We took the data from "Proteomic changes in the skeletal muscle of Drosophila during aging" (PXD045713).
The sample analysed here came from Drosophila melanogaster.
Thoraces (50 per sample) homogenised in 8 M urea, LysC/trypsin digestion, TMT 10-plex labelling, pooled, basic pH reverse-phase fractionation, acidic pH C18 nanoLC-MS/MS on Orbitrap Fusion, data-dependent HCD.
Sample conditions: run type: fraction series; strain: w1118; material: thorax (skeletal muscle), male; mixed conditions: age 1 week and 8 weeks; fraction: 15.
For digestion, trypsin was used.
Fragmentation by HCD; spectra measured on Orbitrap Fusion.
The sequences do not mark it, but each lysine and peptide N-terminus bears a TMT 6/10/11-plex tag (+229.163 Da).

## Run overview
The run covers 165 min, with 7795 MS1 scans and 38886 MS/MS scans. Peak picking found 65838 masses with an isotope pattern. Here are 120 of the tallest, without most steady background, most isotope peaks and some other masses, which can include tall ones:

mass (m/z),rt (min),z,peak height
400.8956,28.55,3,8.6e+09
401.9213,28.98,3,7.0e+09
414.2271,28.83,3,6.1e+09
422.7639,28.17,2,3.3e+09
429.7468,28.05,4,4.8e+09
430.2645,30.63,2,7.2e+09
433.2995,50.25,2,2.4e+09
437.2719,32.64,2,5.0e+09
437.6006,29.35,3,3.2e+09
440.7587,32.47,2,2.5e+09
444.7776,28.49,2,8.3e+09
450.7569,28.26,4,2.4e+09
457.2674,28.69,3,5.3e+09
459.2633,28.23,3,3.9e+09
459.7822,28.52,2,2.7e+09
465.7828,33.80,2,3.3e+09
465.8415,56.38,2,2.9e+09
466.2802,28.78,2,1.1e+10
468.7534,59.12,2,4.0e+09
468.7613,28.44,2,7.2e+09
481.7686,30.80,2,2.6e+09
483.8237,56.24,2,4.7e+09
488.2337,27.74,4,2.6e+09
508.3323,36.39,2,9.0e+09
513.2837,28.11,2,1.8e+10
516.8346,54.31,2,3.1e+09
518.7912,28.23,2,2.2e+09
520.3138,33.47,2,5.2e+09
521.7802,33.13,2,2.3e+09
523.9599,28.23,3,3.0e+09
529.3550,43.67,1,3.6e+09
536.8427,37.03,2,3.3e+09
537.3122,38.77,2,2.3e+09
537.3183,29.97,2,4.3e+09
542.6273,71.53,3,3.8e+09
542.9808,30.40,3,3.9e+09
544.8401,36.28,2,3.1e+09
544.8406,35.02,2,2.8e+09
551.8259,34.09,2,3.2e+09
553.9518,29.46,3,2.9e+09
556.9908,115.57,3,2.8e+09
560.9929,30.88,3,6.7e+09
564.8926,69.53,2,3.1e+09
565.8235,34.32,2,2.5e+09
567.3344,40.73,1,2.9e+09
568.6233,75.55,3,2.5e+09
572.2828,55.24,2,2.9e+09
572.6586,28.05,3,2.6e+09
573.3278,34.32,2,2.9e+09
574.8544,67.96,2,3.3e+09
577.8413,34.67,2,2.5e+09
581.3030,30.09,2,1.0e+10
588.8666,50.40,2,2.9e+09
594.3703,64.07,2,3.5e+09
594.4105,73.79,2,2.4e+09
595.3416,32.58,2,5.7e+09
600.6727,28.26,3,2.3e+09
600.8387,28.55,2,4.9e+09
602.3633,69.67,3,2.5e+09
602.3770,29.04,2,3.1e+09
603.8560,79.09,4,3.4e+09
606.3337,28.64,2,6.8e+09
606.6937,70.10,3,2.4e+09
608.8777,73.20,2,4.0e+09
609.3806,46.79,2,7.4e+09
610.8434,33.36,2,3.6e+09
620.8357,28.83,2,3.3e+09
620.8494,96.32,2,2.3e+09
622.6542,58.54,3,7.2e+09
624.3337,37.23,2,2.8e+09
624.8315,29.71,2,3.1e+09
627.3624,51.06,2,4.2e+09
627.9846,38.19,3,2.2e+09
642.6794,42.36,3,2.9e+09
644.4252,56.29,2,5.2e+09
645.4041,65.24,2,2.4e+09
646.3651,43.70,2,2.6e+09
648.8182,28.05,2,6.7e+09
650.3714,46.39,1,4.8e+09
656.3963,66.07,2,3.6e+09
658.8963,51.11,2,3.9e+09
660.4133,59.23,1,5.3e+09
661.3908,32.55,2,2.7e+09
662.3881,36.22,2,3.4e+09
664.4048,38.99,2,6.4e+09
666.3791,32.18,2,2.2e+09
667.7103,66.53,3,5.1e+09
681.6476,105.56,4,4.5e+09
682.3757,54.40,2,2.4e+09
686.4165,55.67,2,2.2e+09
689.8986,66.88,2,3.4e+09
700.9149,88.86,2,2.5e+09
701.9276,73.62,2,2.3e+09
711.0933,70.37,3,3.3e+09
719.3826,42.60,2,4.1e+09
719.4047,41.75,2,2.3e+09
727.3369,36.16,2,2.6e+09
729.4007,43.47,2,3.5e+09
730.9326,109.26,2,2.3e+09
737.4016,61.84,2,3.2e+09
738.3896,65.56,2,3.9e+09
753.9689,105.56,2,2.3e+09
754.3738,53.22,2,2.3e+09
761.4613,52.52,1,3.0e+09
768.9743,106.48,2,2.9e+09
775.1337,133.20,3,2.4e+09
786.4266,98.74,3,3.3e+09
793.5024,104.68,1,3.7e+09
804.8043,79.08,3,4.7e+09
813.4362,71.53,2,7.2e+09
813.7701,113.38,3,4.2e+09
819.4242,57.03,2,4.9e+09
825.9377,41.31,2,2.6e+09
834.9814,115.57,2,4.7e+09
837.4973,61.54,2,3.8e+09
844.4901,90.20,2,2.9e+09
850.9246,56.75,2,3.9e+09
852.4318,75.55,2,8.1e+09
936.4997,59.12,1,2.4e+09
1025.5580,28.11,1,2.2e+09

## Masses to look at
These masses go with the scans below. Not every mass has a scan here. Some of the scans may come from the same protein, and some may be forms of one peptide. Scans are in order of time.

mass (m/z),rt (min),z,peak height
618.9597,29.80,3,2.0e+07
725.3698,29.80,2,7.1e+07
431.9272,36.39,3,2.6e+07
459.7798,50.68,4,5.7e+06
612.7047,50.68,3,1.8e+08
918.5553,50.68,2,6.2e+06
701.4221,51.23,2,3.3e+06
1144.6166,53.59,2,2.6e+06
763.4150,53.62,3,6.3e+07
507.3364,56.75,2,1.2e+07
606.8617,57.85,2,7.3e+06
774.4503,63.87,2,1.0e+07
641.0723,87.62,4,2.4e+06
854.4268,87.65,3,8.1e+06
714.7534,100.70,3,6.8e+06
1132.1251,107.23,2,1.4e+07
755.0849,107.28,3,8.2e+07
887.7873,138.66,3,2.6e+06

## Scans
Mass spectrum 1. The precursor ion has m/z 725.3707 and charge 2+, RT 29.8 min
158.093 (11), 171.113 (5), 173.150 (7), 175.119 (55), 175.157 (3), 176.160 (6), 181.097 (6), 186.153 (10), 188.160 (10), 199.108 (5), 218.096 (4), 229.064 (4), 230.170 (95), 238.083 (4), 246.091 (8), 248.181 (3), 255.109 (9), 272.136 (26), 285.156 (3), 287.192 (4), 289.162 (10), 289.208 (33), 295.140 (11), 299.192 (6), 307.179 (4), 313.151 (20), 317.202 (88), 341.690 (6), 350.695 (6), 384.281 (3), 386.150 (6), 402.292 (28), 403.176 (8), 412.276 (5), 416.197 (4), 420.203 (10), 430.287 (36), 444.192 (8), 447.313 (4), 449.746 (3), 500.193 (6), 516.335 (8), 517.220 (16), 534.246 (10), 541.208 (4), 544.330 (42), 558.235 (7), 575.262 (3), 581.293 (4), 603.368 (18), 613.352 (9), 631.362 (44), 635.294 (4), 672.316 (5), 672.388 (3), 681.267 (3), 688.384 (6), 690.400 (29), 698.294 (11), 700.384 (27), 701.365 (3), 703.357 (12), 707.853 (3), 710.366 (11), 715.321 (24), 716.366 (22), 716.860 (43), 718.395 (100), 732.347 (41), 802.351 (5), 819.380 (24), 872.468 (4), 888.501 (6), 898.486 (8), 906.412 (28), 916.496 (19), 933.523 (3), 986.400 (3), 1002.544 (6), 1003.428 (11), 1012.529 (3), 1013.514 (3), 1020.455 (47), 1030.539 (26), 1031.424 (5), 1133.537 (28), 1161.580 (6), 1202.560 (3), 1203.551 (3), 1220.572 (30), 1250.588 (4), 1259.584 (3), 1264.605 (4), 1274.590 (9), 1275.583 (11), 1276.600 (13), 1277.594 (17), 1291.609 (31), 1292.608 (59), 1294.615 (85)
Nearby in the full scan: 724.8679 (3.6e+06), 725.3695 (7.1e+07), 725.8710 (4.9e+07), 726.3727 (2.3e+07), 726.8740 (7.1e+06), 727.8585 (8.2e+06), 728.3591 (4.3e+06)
ID: SINSSPTNMNR
Est. probability: 0.99
Peaks accounted for:
- y1-NH3, 158.093
- int(PT-CO), 171.113
- y1, 175.119
- int(PT-H2O), 181.097
- int(PT), 199.108
- int(NM-CO), 218.096
- cleaved tag, 230.170
- int(NM), 246.091
- y2-NH3, 272.136
- y2, 289.162
- a1, 289.208
- int(PTN-H2O), 295.140
- int(PTN), 313.151
- b1, 317.202
- a2, 402.292
- y3-NH3, 403.176
- b2-H2O, 412.276
- y3, 420.203
- b2, 430.287
- int(PTNM), 444.192
- a3, 516.335
- y4-NH3, 517.220
- y4, 534.246
- b3, 544.330
- int(PTNMN), 558.235
- a4, 603.368
- b4-H2O, 613.352
- b4, 631.362
- y5, 635.294
- a5, 690.400
- b5-H2O, 700.384
- b5-NH3, 701.365
- y6-NH3, 715.321
- parent-H2O^2, 716.366
- parent-NH3^2, 716.860
- b5, 718.395
- y6, 732.347
- y7-NH3, 802.351
- y7, 819.380
- a7, 888.501
- b7-H2O, 898.486
- y8, 906.412
- b7, 916.496
- a8, 1002.544
- y9-NH3, 1003.428
- b8-H2O, 1012.529
- b8-NH3, 1013.514
- y9, 1020.455
- b8, 1030.539
- y10, 1133.537
- b9, 1161.580

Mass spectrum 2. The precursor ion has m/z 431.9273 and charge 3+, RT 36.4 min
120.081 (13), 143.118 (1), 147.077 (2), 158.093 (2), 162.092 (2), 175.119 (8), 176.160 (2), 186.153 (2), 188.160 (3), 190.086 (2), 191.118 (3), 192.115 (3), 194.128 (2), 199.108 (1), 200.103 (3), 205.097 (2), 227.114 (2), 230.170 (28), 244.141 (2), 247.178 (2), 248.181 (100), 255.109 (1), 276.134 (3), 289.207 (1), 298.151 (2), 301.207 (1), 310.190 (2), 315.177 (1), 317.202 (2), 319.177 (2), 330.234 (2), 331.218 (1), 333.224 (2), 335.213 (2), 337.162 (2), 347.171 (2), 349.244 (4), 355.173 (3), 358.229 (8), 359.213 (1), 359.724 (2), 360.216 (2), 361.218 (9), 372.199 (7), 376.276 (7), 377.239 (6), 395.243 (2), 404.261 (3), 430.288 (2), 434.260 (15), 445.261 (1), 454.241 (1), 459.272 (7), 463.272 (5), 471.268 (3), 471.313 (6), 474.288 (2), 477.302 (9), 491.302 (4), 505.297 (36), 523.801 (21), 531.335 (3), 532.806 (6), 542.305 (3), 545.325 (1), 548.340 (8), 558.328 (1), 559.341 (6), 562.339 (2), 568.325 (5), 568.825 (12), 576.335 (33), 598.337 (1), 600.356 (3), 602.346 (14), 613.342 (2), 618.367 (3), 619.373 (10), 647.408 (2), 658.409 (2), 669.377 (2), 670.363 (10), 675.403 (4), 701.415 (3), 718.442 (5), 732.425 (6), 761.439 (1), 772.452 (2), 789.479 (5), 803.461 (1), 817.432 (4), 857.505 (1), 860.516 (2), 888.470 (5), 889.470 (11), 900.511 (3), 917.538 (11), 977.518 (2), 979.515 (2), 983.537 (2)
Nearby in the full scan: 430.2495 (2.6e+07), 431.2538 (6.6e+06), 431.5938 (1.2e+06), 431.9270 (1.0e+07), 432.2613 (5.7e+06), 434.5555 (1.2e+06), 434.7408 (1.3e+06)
ID: no confident match

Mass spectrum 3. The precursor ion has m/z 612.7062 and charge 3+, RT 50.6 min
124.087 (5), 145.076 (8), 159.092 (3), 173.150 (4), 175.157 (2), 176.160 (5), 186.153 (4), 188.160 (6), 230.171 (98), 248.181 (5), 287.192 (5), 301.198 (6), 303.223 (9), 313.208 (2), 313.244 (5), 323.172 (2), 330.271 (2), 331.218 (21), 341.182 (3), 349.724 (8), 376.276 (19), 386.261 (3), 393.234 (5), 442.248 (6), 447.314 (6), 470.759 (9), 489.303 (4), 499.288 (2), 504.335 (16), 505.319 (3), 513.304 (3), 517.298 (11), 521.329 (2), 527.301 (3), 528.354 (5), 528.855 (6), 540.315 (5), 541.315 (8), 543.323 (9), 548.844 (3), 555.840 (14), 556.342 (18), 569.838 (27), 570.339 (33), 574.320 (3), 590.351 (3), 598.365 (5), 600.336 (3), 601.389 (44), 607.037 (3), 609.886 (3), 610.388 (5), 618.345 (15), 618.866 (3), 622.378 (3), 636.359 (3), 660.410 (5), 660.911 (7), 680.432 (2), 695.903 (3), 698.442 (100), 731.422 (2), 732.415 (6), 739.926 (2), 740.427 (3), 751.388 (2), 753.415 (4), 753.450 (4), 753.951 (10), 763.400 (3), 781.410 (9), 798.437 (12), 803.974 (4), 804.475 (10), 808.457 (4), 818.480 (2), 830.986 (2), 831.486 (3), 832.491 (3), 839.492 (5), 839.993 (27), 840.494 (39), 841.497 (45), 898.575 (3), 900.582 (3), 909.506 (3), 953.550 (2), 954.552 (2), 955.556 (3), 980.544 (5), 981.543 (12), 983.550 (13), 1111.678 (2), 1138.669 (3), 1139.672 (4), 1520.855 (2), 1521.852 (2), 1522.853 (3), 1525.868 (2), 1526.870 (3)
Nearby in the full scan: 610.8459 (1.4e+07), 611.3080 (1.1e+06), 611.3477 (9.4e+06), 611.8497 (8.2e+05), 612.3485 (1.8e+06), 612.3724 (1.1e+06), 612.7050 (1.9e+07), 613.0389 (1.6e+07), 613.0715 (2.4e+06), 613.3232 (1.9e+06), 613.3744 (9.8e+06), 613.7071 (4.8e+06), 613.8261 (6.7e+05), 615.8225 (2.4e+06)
ID: TWTYKPPGAK
Est. probability: 0.99
Peaks accounted for:
- Imm-W, 159.092
- cleaved tag, 230.171
- y4^2, 301.198
- a1, 303.223
- int(PPGA), 323.172
- b1, 331.218
- y5^2, 349.724
- y1, 376.276
- y2, 447.314
- a2, 489.303
- b2-H2O, 499.288
- y3, 504.335
- b2, 517.298
- y6^2, 528.354
- y6^2 13C, 528.855
- b5^2, 569.838
- b5^2 13C, 570.339
- a3, 590.351
- b3-H2O, 600.336
- y4, 601.389
- y7^2, 609.886
- b3, 618.345
- int(TYK), 622.378
- y8^2, 660.410
- y8^2 13C, 660.911
- y5, 698.442
- a4, 753.415
- y9^2, 753.450
- b4-H2O, 763.400
- b4, 781.410
- int(WTYK), 808.457
- b5, 1138.669
- b5 13C, 1139.672

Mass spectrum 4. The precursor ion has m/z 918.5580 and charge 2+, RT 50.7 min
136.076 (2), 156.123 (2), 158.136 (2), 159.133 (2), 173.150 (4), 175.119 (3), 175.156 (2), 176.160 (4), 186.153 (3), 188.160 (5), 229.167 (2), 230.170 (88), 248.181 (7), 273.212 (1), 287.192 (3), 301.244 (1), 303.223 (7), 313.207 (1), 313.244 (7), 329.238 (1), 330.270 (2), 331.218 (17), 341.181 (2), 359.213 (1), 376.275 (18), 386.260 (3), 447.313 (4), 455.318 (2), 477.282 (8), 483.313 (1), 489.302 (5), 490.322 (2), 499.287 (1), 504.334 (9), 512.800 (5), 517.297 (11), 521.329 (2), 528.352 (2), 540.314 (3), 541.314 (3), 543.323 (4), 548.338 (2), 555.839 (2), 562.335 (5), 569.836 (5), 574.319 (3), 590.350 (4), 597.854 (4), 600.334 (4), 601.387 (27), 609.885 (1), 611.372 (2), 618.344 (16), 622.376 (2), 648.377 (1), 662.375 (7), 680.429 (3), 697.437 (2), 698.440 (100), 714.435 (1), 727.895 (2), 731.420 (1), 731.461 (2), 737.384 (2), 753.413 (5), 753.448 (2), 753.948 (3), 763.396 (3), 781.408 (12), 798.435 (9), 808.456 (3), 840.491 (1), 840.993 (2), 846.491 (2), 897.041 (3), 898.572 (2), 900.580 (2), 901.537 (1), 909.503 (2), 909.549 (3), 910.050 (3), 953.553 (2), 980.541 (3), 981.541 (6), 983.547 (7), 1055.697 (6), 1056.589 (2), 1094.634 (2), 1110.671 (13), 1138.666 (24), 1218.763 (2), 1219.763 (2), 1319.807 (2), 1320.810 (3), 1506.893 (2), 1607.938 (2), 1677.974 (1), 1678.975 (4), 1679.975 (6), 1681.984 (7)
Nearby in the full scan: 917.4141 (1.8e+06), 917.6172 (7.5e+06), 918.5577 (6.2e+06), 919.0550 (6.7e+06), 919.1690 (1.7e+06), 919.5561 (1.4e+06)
The same neutral mass as scan 3, in a different charge state and at about the same time. Recurring here: scan 3's y1, y2, y3, y4, y5, y6^2, y7^2 and y9^2.
ID: TWTYKPPGAK
Est. probability: 0.99
Peaks accounted for:
- Imm-Y, 136.076
- cleaved tag, 230.170
- a1, 303.223
- b1, 331.218
- y1, 376.275
- y2, 447.313
- int(KP), 455.318
- a2, 489.302
- b2-H2O, 499.287
- y3, 504.334
- b2, 517.297
- int(YK), 521.329
- y6^2, 528.352
- b5^2, 569.836
- a3, 590.350
- b3-H2O, 600.334
- y4, 601.387
- y7^2, 609.885
- b3, 618.344
- int(TYK), 622.376
- y5, 698.440
- a4, 753.413
- y9^2, 753.448
- y9^2 13C, 753.948
- b4-H2O, 763.396
- b4, 781.408
- int(WTYK), 808.456
- parent-H2O^2, 909.549
- parent-H2O^2 13C, 910.050
- y6, 1055.697
- a5, 1110.671
- b5, 1138.666
- y7, 1218.763
- y7 13C, 1219.763
- y8, 1319.807
- y8 13C, 1320.810

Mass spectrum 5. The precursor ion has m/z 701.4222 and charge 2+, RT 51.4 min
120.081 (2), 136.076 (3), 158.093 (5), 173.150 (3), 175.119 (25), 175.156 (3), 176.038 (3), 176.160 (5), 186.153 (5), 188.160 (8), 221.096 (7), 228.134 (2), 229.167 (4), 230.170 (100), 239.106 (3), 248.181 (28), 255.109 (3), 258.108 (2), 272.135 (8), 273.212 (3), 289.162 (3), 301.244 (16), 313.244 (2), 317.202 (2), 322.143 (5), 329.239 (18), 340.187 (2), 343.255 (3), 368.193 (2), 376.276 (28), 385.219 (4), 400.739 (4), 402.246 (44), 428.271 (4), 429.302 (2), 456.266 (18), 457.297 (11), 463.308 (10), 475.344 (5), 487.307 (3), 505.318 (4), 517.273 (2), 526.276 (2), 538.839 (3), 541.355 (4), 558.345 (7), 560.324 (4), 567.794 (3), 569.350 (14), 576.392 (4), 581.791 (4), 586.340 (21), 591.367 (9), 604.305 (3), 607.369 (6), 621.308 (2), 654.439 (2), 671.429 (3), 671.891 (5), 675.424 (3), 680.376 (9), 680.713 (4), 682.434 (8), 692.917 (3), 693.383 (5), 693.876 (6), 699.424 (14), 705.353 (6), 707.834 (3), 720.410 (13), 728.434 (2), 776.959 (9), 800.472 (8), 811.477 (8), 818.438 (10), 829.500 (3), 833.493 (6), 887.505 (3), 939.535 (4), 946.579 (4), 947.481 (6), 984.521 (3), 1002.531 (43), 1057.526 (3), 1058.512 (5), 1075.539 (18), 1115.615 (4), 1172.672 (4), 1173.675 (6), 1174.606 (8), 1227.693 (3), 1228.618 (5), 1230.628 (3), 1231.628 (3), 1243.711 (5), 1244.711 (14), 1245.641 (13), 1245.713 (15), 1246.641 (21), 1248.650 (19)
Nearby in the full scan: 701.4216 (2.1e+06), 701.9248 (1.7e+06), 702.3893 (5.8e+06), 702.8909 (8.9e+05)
ID: PELIEQSK
Est. probability: 0.99
Peaks accounted for:
- cleaved tag, 230.170
- y1, 376.276
- a2, 428.271
- b2, 456.266
- y2, 463.308
- a3, 541.355
- b3, 569.350
- y3, 591.367
- a4, 654.439
- b4, 682.434
- y4, 720.410
- b5, 811.477
- y5, 833.493
- b6, 939.535
- y6, 946.579
Another precursor seems to contribute: VQELTSDLNR (2+, m/z 702.39): y1 175.119, y2 289.162, y3 402.246, b2 457.297, y4 517.273, b3 586.340, y5 604.305, b4 699.424, y6 705.353, b5 800.472, y7 818.438, b6 887.505, y8 947.481, b7 1002.531, y9 1075.539, b8 1115.615

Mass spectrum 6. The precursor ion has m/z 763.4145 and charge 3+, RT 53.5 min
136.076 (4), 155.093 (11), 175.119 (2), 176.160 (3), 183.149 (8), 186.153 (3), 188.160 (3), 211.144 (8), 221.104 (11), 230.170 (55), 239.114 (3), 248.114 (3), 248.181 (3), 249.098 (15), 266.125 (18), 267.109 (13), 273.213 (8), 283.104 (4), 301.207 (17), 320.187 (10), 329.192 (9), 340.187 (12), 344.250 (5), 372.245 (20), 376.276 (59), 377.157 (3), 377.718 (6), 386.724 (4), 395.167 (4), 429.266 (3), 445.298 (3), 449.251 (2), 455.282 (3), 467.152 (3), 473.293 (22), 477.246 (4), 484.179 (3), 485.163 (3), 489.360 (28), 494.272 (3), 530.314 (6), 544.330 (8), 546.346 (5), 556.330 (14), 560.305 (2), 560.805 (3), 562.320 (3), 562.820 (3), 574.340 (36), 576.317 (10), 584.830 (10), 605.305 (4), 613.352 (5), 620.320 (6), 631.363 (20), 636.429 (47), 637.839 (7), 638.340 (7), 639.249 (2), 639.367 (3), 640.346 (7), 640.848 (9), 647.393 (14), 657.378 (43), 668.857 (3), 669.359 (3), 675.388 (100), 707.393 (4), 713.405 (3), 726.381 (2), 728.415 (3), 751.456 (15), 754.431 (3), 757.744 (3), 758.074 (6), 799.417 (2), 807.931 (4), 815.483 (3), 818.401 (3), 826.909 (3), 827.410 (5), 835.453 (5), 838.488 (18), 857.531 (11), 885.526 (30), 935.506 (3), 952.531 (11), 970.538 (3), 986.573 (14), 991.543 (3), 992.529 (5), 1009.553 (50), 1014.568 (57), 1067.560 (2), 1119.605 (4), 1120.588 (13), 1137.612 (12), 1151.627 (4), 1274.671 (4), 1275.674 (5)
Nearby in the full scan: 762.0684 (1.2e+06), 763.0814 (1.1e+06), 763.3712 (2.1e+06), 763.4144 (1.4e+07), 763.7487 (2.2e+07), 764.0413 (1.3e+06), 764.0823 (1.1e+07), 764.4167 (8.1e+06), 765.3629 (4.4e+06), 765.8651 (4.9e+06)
ID: AATTTPLEHQGNSDFLK
Est. probability: 0.99
Peaks accounted for:
- int(PL-CO), 183.149
- int(PL), 211.144
- cleaved tag, 230.170
- int(EH-CO), 239.114
- int(EH-H2O), 249.098
- int(HQ), 266.125
- int(EH), 267.109
- a1, 273.213
- b1, 301.207
- int(PLE), 340.187
- a2, 344.250
- b2, 372.245
- y1, 376.276
- int(EHQ-H2O), 377.157
- int(EHQ), 395.167
- a3, 445.298
- b3-H2O, 455.282
- b3, 473.293
- int(PLEH), 477.246
- y2, 489.360
- a4, 546.346
- b4-H2O, 556.330
- y8-H2O^2, 560.305
- y8-H2O^2 13C, 560.805
- b4, 574.340
- b9^2, 576.317
- int(PLEHQ), 605.305
- y3, 636.429
- y9^2, 637.839
- y9^2 13C, 638.340
- b10^2, 640.346
- b10^2 13C, 640.848
- a5, 647.393
- b5-H2O, 657.378
- b11^2, 668.857
- b11^2 13C, 669.359
- b5, 675.388
- y4, 751.456
- b6-H2O, 754.431
- parent-NH3^3, 757.744
- parent-NH3^3 13C, 758.074
- b14-NH3^2, 818.401
- b14^2, 826.909
- b14^2 13C, 827.410
- y5, 838.488
- a7, 857.531
- b7, 885.526
- y6-NH3, 935.506
- y6, 952.531
- a8, 986.573
- y7-H2O, 991.543
- y7-NH3, 992.529
- y7, 1009.553
- b8, 1014.568
- y8-H2O, 1119.605
- y8-NH3, 1120.588
- y8, 1137.612
- b9, 1151.627
- y9, 1274.671
- y9 13C, 1275.674

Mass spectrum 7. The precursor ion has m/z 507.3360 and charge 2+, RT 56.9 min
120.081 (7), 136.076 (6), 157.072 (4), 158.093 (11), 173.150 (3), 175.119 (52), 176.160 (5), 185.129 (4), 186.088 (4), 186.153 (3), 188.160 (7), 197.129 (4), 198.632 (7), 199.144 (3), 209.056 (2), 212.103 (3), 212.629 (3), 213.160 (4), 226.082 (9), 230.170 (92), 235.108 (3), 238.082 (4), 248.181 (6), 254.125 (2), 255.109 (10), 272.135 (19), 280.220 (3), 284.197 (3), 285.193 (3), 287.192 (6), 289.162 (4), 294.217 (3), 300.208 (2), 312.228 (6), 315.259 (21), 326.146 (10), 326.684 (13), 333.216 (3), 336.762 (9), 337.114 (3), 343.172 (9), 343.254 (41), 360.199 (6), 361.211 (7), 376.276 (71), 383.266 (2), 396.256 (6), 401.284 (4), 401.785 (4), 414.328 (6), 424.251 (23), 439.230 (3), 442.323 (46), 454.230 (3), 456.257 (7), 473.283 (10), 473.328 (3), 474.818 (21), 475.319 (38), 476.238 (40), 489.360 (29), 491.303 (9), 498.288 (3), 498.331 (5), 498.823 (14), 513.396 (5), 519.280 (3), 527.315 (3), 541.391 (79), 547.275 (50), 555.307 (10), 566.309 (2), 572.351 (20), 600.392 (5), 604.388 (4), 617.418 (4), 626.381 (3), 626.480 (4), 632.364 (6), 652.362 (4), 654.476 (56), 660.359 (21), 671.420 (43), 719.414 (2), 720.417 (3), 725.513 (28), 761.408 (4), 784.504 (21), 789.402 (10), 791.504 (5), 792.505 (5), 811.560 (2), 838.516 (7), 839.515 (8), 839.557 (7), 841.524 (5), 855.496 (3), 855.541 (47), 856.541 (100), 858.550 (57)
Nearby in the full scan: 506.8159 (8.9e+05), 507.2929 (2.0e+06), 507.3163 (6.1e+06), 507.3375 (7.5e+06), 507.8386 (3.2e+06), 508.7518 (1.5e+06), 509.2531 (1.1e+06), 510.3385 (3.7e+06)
ID: LVVLANR
Est. probability: 0.99
Peaks accounted for:
- y1-NH3, 158.093
- y1, 175.119
- cleaved tag, 230.170
- y2-NH3, 272.135
- int(VLA), 284.197
- y2, 289.162
- int(VVL), 312.228
- a1, 315.259
- y3-NH3, 343.172
- b1, 343.254
- y3, 360.199
- int(VVLA), 383.266
- a2, 414.328
- b2, 442.323
- y4-NH3, 456.257
- y4, 473.283
- parent-H2O^2, 498.331
- parent-NH3^2, 498.823
- a3, 513.396
- b3, 541.391
- y5, 572.351
- a4, 626.480
- b4, 654.476
- y6, 671.420
- b5, 725.513
- a6, 811.560
- b6, 839.557
Another precursor seems to contribute: MDALENQLK (3+, m/z 507.29): y1 376.276, b2 476.238, y2 489.360, b3 547.275, y3 617.418, b4 660.359, b5 789.402

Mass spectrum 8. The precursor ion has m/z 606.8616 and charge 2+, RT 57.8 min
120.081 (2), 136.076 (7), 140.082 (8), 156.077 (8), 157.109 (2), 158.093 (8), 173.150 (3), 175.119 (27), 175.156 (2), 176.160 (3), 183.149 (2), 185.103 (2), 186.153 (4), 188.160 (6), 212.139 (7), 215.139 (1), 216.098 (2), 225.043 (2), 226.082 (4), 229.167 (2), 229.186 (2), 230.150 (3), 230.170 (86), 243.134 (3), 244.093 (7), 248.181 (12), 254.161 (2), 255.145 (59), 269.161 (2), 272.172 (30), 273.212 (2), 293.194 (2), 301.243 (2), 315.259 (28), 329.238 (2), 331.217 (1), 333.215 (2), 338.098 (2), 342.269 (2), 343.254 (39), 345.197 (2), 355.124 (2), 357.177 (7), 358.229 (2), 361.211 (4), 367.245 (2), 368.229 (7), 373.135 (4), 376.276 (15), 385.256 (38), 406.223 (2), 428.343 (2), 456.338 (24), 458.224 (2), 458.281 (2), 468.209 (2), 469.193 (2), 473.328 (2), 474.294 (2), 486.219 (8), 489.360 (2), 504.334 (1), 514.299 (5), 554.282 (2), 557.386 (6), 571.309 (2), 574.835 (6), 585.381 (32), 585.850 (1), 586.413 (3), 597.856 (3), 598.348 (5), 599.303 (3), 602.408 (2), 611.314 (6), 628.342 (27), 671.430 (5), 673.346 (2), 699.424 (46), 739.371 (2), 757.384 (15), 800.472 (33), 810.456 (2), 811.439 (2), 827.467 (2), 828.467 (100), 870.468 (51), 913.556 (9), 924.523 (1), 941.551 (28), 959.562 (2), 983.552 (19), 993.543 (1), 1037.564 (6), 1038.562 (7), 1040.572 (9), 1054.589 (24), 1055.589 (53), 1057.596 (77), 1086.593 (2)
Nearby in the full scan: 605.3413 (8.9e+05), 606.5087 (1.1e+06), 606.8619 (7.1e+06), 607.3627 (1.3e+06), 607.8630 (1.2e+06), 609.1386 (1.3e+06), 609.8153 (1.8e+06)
ID: ILENELPR
Est. probability: 0.99
Peaks accounted for:
- y1-H2O, 157.109
- y1-NH3, 158.093
- y1, 175.119
- int(LE-CO), 215.139
- int(EN-CO), 216.098
- int(EN-H2O), 226.082
- cleaved tag, 230.170
- int(LE), 243.134
- int(EN), 244.093
- y2-H2O, 254.161
- y2-NH3, 255.145
- y2, 272.172
- a1, 315.259
- b1, 343.254
- int(ENE-H2O), 355.124
- int(LEN), 357.177
- y3-H2O, 367.245
- y3-NH3, 368.229
- int(ENE), 373.135
- y3, 385.256
- a2, 428.343
- b2, 456.338
- int(LENE), 486.219
- y4, 514.299
- a3, 557.386
- b3, 585.381
- parent-H2O^2, 597.856
- parent-NH3^2, 598.348
- y5-NH3, 611.314
- y5, 628.342
- a4, 671.430
- b4, 699.424
- y6-H2O, 739.371
- y6, 757.384
- a5, 800.472
- b5-H2O, 810.456
- b5-NH3, 811.439
- b5, 828.467
- y7, 870.468
- a6, 913.556
- b6-NH3, 924.523
- b6, 941.551

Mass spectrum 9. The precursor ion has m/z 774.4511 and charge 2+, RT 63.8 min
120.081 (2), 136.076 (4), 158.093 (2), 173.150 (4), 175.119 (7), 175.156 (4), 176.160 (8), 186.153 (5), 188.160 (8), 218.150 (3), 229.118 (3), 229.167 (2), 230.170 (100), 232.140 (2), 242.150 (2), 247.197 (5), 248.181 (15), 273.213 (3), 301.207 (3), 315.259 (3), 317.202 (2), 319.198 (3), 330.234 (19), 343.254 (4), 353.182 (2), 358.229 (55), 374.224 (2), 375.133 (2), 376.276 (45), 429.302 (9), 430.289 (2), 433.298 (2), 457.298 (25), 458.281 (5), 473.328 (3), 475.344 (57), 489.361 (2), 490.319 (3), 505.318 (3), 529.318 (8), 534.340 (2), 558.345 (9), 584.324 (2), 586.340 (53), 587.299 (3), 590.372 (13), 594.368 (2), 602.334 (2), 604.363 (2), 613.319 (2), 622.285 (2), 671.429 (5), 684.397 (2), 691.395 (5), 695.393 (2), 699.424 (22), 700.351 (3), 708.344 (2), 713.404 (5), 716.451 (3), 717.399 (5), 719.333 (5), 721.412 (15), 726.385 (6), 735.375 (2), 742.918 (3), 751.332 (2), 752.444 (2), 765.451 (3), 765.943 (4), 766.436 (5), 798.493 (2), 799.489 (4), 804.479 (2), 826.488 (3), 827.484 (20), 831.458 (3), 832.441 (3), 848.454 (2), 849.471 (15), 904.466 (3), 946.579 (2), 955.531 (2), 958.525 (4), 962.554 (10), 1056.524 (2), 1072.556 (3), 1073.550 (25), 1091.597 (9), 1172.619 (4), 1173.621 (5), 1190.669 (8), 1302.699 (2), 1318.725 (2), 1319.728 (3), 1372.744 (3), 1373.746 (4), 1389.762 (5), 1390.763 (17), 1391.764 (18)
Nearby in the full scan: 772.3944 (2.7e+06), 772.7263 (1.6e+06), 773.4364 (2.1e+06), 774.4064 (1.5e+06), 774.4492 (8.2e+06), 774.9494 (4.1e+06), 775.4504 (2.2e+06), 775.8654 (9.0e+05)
ID: QVEIQMDVK
Est. probability: 0.99
Peaks accounted for:
- int(VE), 229.118
- cleaved tag, 230.170
- int(IQ), 242.150
- a1, 330.234
- b1, 358.229
- int(QMD), 375.133
- y1, 376.276
- a2, 429.302
- b2, 457.298
- y2, 475.344
- a3, 558.345
- b3, 586.340
- y3, 590.372
- a4, 671.429
- b4, 699.424
- y4, 721.412
- a5, 799.489
- b5, 827.484
- y5-H2O, 831.458
- y5-NH3, 832.441
- y5, 849.471
- b6, 958.525
- y6, 962.554
- b7-NH3, 1056.524
- b7, 1073.550
- y7, 1091.597
- b8, 1172.619
- b8 13C, 1173.621
- y8, 1190.669

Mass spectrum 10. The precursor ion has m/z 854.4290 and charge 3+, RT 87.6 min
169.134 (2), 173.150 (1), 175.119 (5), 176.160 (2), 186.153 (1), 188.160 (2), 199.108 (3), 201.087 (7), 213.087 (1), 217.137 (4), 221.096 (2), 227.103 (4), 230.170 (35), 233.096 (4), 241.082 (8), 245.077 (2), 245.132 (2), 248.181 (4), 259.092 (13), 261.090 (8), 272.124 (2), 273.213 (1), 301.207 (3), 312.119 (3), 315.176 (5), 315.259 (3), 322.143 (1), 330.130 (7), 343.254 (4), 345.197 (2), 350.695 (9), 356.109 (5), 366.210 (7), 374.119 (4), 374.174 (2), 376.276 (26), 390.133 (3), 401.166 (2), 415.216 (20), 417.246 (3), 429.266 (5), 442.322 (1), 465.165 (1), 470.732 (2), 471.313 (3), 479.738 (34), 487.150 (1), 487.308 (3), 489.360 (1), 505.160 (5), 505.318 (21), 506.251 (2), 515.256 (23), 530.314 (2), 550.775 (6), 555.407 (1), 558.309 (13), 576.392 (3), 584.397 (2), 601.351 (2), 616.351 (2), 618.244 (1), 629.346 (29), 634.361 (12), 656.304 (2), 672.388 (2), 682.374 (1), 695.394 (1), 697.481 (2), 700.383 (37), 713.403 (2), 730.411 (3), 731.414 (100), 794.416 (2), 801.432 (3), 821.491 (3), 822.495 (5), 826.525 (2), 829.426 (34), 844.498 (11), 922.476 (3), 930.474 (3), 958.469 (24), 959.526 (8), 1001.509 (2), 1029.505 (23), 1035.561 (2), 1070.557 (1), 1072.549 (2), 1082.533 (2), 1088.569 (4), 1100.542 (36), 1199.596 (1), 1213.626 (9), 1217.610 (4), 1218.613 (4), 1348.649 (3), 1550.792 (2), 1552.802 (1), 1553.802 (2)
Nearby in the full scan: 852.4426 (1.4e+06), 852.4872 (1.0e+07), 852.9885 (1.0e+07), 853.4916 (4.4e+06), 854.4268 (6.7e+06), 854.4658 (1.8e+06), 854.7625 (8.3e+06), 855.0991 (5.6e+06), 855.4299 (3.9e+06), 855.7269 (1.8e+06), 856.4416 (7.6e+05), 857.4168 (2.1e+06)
ID: AQEAAEEAALMEEDLPEEK
Est. probability: 0.99
Peaks accounted for:
- int(PE-CO), 199.108
- int(EA), 201.087
- int(LM-CO), 217.137
- int(PE), 227.103
- cleaved tag, 230.170
- int(ME-CO), 233.096
- int(EE-H2O), 241.082
- int(ED), 245.077
- int(LM), 245.132
- int(EE), 259.092
- int(ME), 261.090
- int(EAA), 272.124
- a1, 273.213
- b1, 301.207
- int(AEE-H2O), 312.119
- int(AEE), 330.130
- int(EED-H2O), 356.109
- y4^2, 366.210
- int(EED), 374.119
- int(LME), 374.174
- y1, 376.276
- int(MEE), 390.133
- int(EAAE), 401.166
- b2, 429.266
- y2-H2O, 487.308
- int(MEED), 505.160
- y2, 505.318
- a3, 530.314
- b3, 558.309
- a4, 601.351
- y3-H2O, 616.351
- b4, 629.346
- y3, 634.361
- a5, 672.388
- b5-H2O, 682.374
- b5, 700.383
- y4-H2O, 713.403
- y4, 731.414
- a6, 801.432
- b6, 829.426
- y5, 844.498
- a7, 930.474
- b7, 958.469
- y6, 959.526
- a8, 1001.509
- b8, 1029.505
- y7-H2O, 1070.557
- a9, 1072.549
- b9-H2O, 1082.533
- y7, 1088.569
- b9, 1100.542
- y8-H2O, 1199.596
- b10, 1213.626
- y8, 1217.610
- y8 13C, 1218.613
- y9, 1348.649

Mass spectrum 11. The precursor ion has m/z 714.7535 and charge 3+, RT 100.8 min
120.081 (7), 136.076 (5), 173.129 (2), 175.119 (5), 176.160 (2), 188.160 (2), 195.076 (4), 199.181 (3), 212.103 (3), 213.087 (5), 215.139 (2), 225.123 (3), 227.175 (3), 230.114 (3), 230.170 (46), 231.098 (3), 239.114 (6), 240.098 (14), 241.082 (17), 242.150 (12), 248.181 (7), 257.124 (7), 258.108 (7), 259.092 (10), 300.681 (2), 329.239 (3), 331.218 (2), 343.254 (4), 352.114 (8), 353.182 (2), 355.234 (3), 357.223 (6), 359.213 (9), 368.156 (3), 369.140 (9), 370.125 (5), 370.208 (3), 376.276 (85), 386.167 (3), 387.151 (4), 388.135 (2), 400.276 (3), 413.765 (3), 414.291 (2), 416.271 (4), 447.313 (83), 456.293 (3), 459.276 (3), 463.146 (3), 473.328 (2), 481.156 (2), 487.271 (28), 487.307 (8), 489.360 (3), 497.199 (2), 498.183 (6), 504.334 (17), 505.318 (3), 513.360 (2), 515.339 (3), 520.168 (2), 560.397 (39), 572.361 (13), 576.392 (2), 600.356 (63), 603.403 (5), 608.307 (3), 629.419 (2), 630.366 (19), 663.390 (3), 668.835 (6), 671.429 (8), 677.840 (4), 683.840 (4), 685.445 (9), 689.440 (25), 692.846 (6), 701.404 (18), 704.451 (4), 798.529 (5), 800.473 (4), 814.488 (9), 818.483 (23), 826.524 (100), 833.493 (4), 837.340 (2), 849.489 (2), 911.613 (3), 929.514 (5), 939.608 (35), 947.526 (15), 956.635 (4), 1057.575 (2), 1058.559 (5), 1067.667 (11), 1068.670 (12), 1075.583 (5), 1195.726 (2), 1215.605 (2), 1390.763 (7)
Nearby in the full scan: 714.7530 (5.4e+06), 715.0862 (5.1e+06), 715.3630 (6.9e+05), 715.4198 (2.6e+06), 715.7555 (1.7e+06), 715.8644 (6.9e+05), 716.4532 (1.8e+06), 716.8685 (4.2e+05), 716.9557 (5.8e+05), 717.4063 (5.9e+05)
ID: EQLLLLQQEEELAK
Est. probability: 0.99
Peaks accounted for:
- int(LL-CO), 199.181
- int(LL), 227.175
- int(QE-CO), 230.114
- cleaved tag, 230.170
- int(EE-CO), 231.098
- int(QE-H2O), 240.098
- int(EE-H2O), 241.082
- int(QL), 242.150
- int(QQ), 257.124
- int(QE), 258.108
- int(EE), 259.092
- a1, 331.218
- int(QLL), 355.234
- b1, 359.213
- int(QQE-H2O), 368.156
- int(QEE-H2O), 369.140
- int(EEE-H2O), 370.125
- int(LQQ), 370.208
- y1, 376.276
- int(QQE), 386.167
- int(QEE), 387.151
- int(EEE), 388.135
- y2, 447.313
- a2, 459.276
- b2, 487.271
- y3, 560.397
- a3, 572.361
- b3, 600.356
- y4-H2O, 671.429
- y4, 689.440
- a5, 798.529
- y5-H2O, 800.473
- y5, 818.483
- b5, 826.524
- a6, 911.613
- y6-H2O, 929.514
- b6, 939.608
- y6, 947.526
- y7-H2O, 1057.575
- y7-NH3, 1058.559
- b7, 1067.667
- b7 13C, 1068.670
- y7, 1075.583
- b8, 1195.726

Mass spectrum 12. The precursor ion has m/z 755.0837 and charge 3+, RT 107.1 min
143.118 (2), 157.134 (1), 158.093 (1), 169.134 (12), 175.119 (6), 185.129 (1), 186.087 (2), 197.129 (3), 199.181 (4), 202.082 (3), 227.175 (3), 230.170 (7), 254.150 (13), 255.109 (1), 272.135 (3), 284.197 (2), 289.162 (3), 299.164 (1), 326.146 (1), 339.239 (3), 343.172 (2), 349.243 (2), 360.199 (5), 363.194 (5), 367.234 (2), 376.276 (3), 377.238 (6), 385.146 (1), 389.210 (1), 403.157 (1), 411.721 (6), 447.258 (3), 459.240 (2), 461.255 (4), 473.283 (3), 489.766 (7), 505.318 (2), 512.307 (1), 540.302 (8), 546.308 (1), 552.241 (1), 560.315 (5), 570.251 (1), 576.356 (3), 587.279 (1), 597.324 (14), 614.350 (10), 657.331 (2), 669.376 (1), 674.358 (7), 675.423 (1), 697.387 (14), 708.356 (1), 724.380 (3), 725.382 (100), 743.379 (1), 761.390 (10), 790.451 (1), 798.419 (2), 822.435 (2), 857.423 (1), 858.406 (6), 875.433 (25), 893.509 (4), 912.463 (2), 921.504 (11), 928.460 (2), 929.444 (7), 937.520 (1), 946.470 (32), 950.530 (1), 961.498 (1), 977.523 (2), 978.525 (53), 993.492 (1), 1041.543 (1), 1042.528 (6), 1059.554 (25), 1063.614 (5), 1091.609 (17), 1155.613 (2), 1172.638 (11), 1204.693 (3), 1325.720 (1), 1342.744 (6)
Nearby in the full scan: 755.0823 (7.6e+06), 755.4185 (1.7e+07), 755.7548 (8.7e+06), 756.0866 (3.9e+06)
ID: FYGQPVGIILANSNSLANR
Est. probability: 0.99
Peaks accounted for:
- int(LA-CO), 157.134
- y1-NH3, 158.093
- int(PV-CO), 169.134
- y1, 175.119
- int(LA), 185.129
- int(GQ), 186.087
- int(PV), 197.129
- int(II-CO), 199.181
- int(NS), 202.082
- int(II), 227.175
- cleaved tag, 230.170
- int(PVG), 254.150
- y2-NH3, 272.135
- int(GII), 284.197
- y2, 289.162
- y3-NH3, 343.172
- a1, 349.243
- y3, 360.199
- int(PVGI), 367.234
- b1, 377.238
- int(NSNS), 403.157
- y4, 473.283
- a2, 512.307
- b2, 540.302
- y5, 560.315
- b3, 597.324
- y6-NH3, 657.331
- y6, 674.358
- a4, 697.387
- b4-NH3, 708.356
- b4, 725.382
- y7-H2O, 743.379
- y7, 761.390
- b5, 822.435
- y8-H2O, 857.423
- y8-NH3, 858.406
- y8, 875.433
- a6, 893.509
- b6, 921.504
- y9-H2O, 928.460
- y9-NH3, 929.444
- y9, 946.470
- a7, 950.530
- b7-NH3, 961.498
- b7, 978.525
- y10-H2O, 1041.543
- y10-NH3, 1042.528
- y10, 1059.554
- a8, 1063.614
- b8, 1091.609
- y11-NH3, 1155.613
- y11, 1172.638
- b9, 1204.693
- y13-NH3, 1325.720
- y13, 1342.744

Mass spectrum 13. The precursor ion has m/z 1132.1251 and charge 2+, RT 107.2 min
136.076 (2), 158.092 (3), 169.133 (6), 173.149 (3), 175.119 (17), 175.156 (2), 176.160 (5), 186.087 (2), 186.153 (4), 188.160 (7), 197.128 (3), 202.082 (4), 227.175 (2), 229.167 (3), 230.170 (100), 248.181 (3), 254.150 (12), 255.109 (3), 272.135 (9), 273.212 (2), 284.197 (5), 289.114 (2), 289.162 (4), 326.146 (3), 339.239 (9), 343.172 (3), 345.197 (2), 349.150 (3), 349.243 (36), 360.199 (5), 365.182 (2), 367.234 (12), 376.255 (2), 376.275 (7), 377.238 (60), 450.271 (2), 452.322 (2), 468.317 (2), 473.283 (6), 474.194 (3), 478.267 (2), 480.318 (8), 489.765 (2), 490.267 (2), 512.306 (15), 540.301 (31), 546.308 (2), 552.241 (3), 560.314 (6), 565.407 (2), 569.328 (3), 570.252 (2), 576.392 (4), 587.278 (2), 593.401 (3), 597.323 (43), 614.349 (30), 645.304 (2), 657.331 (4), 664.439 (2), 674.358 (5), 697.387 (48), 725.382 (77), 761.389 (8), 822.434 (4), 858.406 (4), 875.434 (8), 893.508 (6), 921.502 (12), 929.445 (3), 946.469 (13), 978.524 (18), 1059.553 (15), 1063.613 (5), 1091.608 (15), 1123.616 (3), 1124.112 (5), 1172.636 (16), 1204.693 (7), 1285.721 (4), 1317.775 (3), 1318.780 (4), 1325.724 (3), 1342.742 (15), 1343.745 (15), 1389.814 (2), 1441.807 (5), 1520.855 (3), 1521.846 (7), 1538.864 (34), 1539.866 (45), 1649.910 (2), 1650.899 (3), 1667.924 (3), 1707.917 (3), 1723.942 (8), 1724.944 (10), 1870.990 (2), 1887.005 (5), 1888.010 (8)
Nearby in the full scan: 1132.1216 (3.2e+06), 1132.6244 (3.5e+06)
The same neutral mass as scan 12, in a different charge state and at about the same time. The peaks in common include that scan's y5, y6, y7, y8, y9, y10, y11 and y13.
ID: FYGQPVGIILANSNSLANR
Est. probability: 0.99
Peaks accounted for:
- Imm-Y, 136.076
- y1-NH3, 158.092
- int(PV-CO), 169.133
- y1, 175.119
- int(GQ), 186.087
- int(PV), 197.128
- int(NS), 202.082
- int(II), 227.175
- cleaved tag, 230.170
- int(PVG), 254.150
- y2-NH3, 272.135
- int(GII), 284.197
- int(SNS), 289.114
- y2, 289.162
- y3-NH3, 343.172
- int(YGQ), 349.150
- a1, 349.243
- y3, 360.199
- int(PVGI), 367.234
- b1, 377.238
- y4, 473.283
- int(PVGII), 480.318
- a2, 512.306
- b2, 540.301
- y5, 560.314
- a3, 569.328
- int(PVGIIL), 593.401
- b3, 597.323
- y6-NH3, 657.331
- y6, 674.358
- a4, 697.387
- b4, 725.382
- y7, 761.389
- b5, 822.434
- y8-NH3, 858.406
- y8, 875.434
- a6, 893.508
- b6, 921.502
- y9-NH3, 929.445
- y9, 946.469
- b7, 978.524
- y10, 1059.553
- a8, 1063.613
- b8, 1091.608
- parent-NH3^2, 1123.616
- parent-NH3^2 13C, 1124.112
- y11, 1172.636
- b9, 1204.693
- y12, 1285.721
- b10, 1317.775
- b10 13C, 1318.780
- y13-NH3, 1325.724
- y13, 1342.742
- y13 13C, 1343.745
- y14, 1441.807
- y15-H2O, 1520.855
- y15-NH3, 1521.846
- y15, 1538.864
- y15 13C, 1539.866
- y16-NH3, 1649.910
- y16-NH3 13C, 1650.899
- y17, 1723.942
- y17 13C, 1724.944
- y18, 1887.005
- y18 13C, 1888.010

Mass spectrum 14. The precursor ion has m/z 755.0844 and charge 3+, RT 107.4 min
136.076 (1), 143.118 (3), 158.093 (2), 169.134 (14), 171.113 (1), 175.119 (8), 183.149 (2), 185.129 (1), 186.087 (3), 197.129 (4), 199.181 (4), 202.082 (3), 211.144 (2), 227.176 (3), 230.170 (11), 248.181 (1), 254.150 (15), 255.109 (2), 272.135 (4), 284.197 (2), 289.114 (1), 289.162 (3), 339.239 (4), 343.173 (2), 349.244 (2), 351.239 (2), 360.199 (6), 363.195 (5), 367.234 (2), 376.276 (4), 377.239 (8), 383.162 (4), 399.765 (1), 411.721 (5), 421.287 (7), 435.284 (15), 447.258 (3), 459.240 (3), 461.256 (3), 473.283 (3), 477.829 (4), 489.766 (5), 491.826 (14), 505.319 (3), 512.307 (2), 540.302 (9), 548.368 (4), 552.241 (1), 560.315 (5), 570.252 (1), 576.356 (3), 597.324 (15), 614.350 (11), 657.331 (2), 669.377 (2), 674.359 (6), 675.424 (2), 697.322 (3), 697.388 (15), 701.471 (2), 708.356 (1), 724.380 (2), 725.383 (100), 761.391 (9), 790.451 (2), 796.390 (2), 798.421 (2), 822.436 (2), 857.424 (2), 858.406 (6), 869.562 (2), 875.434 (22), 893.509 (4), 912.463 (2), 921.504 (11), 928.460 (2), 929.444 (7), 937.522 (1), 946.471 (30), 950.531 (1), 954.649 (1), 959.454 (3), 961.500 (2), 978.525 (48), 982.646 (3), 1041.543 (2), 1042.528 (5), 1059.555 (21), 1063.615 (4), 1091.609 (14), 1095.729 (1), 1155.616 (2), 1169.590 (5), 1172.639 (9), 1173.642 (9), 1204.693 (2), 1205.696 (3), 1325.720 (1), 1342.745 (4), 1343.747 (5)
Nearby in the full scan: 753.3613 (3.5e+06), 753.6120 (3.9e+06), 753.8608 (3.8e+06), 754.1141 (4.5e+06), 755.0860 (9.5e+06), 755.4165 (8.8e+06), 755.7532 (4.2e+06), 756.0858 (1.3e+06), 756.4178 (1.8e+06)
Same precursor as scan 12 and at about the same time. Recurring here: scan 12's y5, y6, y7, y8, y9, y10, y11 and y13.
ID: FYGQPVGIILANSNSLANR
Est. probability: 0.99
Peaks accounted for:
- Imm-Y, 136.076
- int(GI-CO), 143.118
- y1-NH3, 158.093
- int(PV-CO), 169.134
- int(GI), 171.113
- y1, 175.119
- int(LA), 185.129
- int(GQ), 186.087
- int(PV), 197.129
- int(II-CO), 199.181
- int(NS), 202.082
- int(II), 227.176
- cleaved tag, 230.170
- int(PVG), 254.150
- y2-NH3, 272.135
- int(GII), 284.197
- int(SNS), 289.114
- y2, 289.162
- y3-NH3, 343.173
- a1, 349.244
- y3, 360.199
- int(PVGI), 367.234
- b1, 377.239
- y4, 473.283
- a2, 512.307
- b2, 540.302
- y5, 560.315
- b3, 597.324
- y6-NH3, 657.331
- y6, 674.359
- a4, 697.388
- b4-NH3, 708.356
- b4, 725.383
- y7, 761.391
- b5, 822.436
- y8-H2O, 857.424
- y8-NH3, 858.406
- y8, 875.434
- a6, 893.509
- b6, 921.504
- y9-H2O, 928.460
- y9-NH3, 929.444
- y9, 946.471
- a7, 950.531
- b7-NH3, 961.500
- b7, 978.525
- y10-H2O, 1041.543
- y10-NH3, 1042.528
- y10, 1059.555
- a8, 1063.615
- b8, 1091.609
- y11-NH3, 1155.616
- y11, 1172.639
- y11 13C, 1173.642
- b9, 1204.693
- b9 13C, 1205.696
- y13-NH3, 1325.720
- y13, 1342.745
- y13 13C, 1343.747

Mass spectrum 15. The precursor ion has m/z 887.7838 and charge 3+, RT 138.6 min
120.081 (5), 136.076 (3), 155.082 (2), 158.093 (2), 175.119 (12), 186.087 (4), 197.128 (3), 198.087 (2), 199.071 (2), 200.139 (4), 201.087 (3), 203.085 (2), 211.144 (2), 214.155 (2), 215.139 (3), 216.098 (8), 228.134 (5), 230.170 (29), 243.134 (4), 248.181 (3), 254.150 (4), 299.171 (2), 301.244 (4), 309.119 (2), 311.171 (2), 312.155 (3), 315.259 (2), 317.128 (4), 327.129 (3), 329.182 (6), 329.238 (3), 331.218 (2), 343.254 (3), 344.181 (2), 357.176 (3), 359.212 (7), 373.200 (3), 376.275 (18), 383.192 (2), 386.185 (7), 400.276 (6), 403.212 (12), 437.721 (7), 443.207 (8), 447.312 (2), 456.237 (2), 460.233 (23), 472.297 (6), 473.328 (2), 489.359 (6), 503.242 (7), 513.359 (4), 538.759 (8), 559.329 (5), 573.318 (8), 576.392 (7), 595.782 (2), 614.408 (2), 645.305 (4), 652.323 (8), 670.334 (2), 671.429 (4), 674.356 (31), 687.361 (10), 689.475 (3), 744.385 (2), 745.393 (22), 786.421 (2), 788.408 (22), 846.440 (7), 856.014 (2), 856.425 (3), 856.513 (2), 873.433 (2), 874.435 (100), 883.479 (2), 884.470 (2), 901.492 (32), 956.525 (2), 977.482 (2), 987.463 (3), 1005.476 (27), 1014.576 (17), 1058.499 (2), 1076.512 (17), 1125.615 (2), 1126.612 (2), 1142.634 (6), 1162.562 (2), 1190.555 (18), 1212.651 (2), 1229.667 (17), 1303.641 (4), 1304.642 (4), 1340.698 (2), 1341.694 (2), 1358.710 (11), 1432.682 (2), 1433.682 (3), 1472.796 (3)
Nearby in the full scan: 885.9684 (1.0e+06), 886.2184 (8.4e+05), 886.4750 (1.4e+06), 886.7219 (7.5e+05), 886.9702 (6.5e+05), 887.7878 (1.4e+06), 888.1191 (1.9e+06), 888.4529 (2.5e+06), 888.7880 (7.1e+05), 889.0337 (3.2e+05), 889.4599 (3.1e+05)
ID: ELSDAEMANLESQILTNLGPMR
Est. probability: 0.99
Peaks accounted for:
- int(GP), 155.082
- y1-NH3, 158.093
- y1, 175.119
- int(AN), 186.087
- int(LT-H2O), 197.128
- int(SQ-H2O), 198.087
- int(NL-CO), 200.139
- int(AE), 201.087
- int(MA), 203.085
- int(LT), 215.139
- int(SQ), 216.098
- int(NL), 228.134
- cleaved tag, 230.170
- int(LE), 243.134
- int(ANL), 299.171
- int(SQI-H2O), 311.171
- int(MAN), 317.128
- int(SQI), 329.182
- a1, 331.218
- y6^2, 344.181
- int(NLE), 357.176
- b1, 359.212
- y3-NH3, 386.185
- y3, 403.212
- y4-NH3, 443.207
- y4, 460.233
- b2, 472.297
- b3, 559.329
- y5, 573.318
- y6-NH3, 670.334
- b4, 674.356
- y6, 687.361
- b5, 745.393
- y7, 788.408
- a6, 846.440
- b6-H2O, 856.425
- b6, 874.435
- y8-H2O, 883.479
- y8-NH3, 884.470
- y8, 901.492
- a7, 977.482
- b7-H2O, 987.463
- b7, 1005.476
- y9, 1014.576
- b8-H2O, 1058.499
- b8, 1076.512
- y10-NH3, 1125.615
- y10-NH3 13C, 1126.612
- y10, 1142.634
- a9, 1162.562
- b9, 1190.555
- y11-NH3, 1212.651
- y11, 1229.667
- b10, 1303.641
- b10 13C, 1304.642
- y12-H2O, 1340.698
- y12-NH3, 1341.694
- y12, 1358.710
- b11, 1432.682
- b11 13C, 1433.682

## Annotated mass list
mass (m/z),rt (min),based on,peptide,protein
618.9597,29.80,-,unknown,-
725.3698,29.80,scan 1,SINSSPTNMNR,uex
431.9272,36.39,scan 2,unknown,-
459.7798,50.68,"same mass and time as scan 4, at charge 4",TWTYKPPGAK,AOX1
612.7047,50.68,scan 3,TWTYKPPGAK,AOX1
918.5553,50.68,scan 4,TWTYKPPGAK,AOX1
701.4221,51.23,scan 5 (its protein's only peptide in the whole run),PELIEQSK,Pepck1 (rests on one peptide)
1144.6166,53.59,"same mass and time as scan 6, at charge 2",AATTTPLEHQGNSDFLK,uex
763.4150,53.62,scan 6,AATTTPLEHQGNSDFLK,uex
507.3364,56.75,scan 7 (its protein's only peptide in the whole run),LVVLANR,"Uncharacterized protein, isoform F (M9NF03) (rests on one peptide)"
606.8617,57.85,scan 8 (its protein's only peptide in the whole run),ILENELPR,Immp2 (rests on one peptide)
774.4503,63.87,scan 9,QVEIQMDVK,RpL24-like
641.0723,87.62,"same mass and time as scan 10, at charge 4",AQEAAEEAALMEEDLPEEK,RpL24-like
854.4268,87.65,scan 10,AQEAAEEAALMEEDLPEEK,RpL24-like
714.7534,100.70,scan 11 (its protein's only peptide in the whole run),EQLLLLQQEEELAK,HDAC4 (rests on one peptide)
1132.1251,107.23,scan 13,FYGQPVGIILANSNSLANR,AOX1
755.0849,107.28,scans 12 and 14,FYGQPVGIILANSNSLANR,AOX1
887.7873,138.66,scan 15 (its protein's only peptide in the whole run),ELSDAEMANLESQILTNLGPMR,CtsF (rests on one peptide)

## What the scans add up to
- Scans 1 and 6: 2 peptides of Unextended protein (uex, A0A0B7P9G0). These scans cover residues 160-176 and 753-763 of its 834 residues.
- Scans 3, 4, 12, 13 and 14: 2 peptides of Aldehyde oxidase 1 (AOX1, Q9VF53). These scans cover residues 638-656 and 1180-1189 of its 1273 residues.
- Scans 9 and 10: 2 peptides of Probable ribosome biogenesis protein RLP24 (RpL24-like, Q9VGN9). These scans cover residues 117-125 and 146-164 of its 191 residues.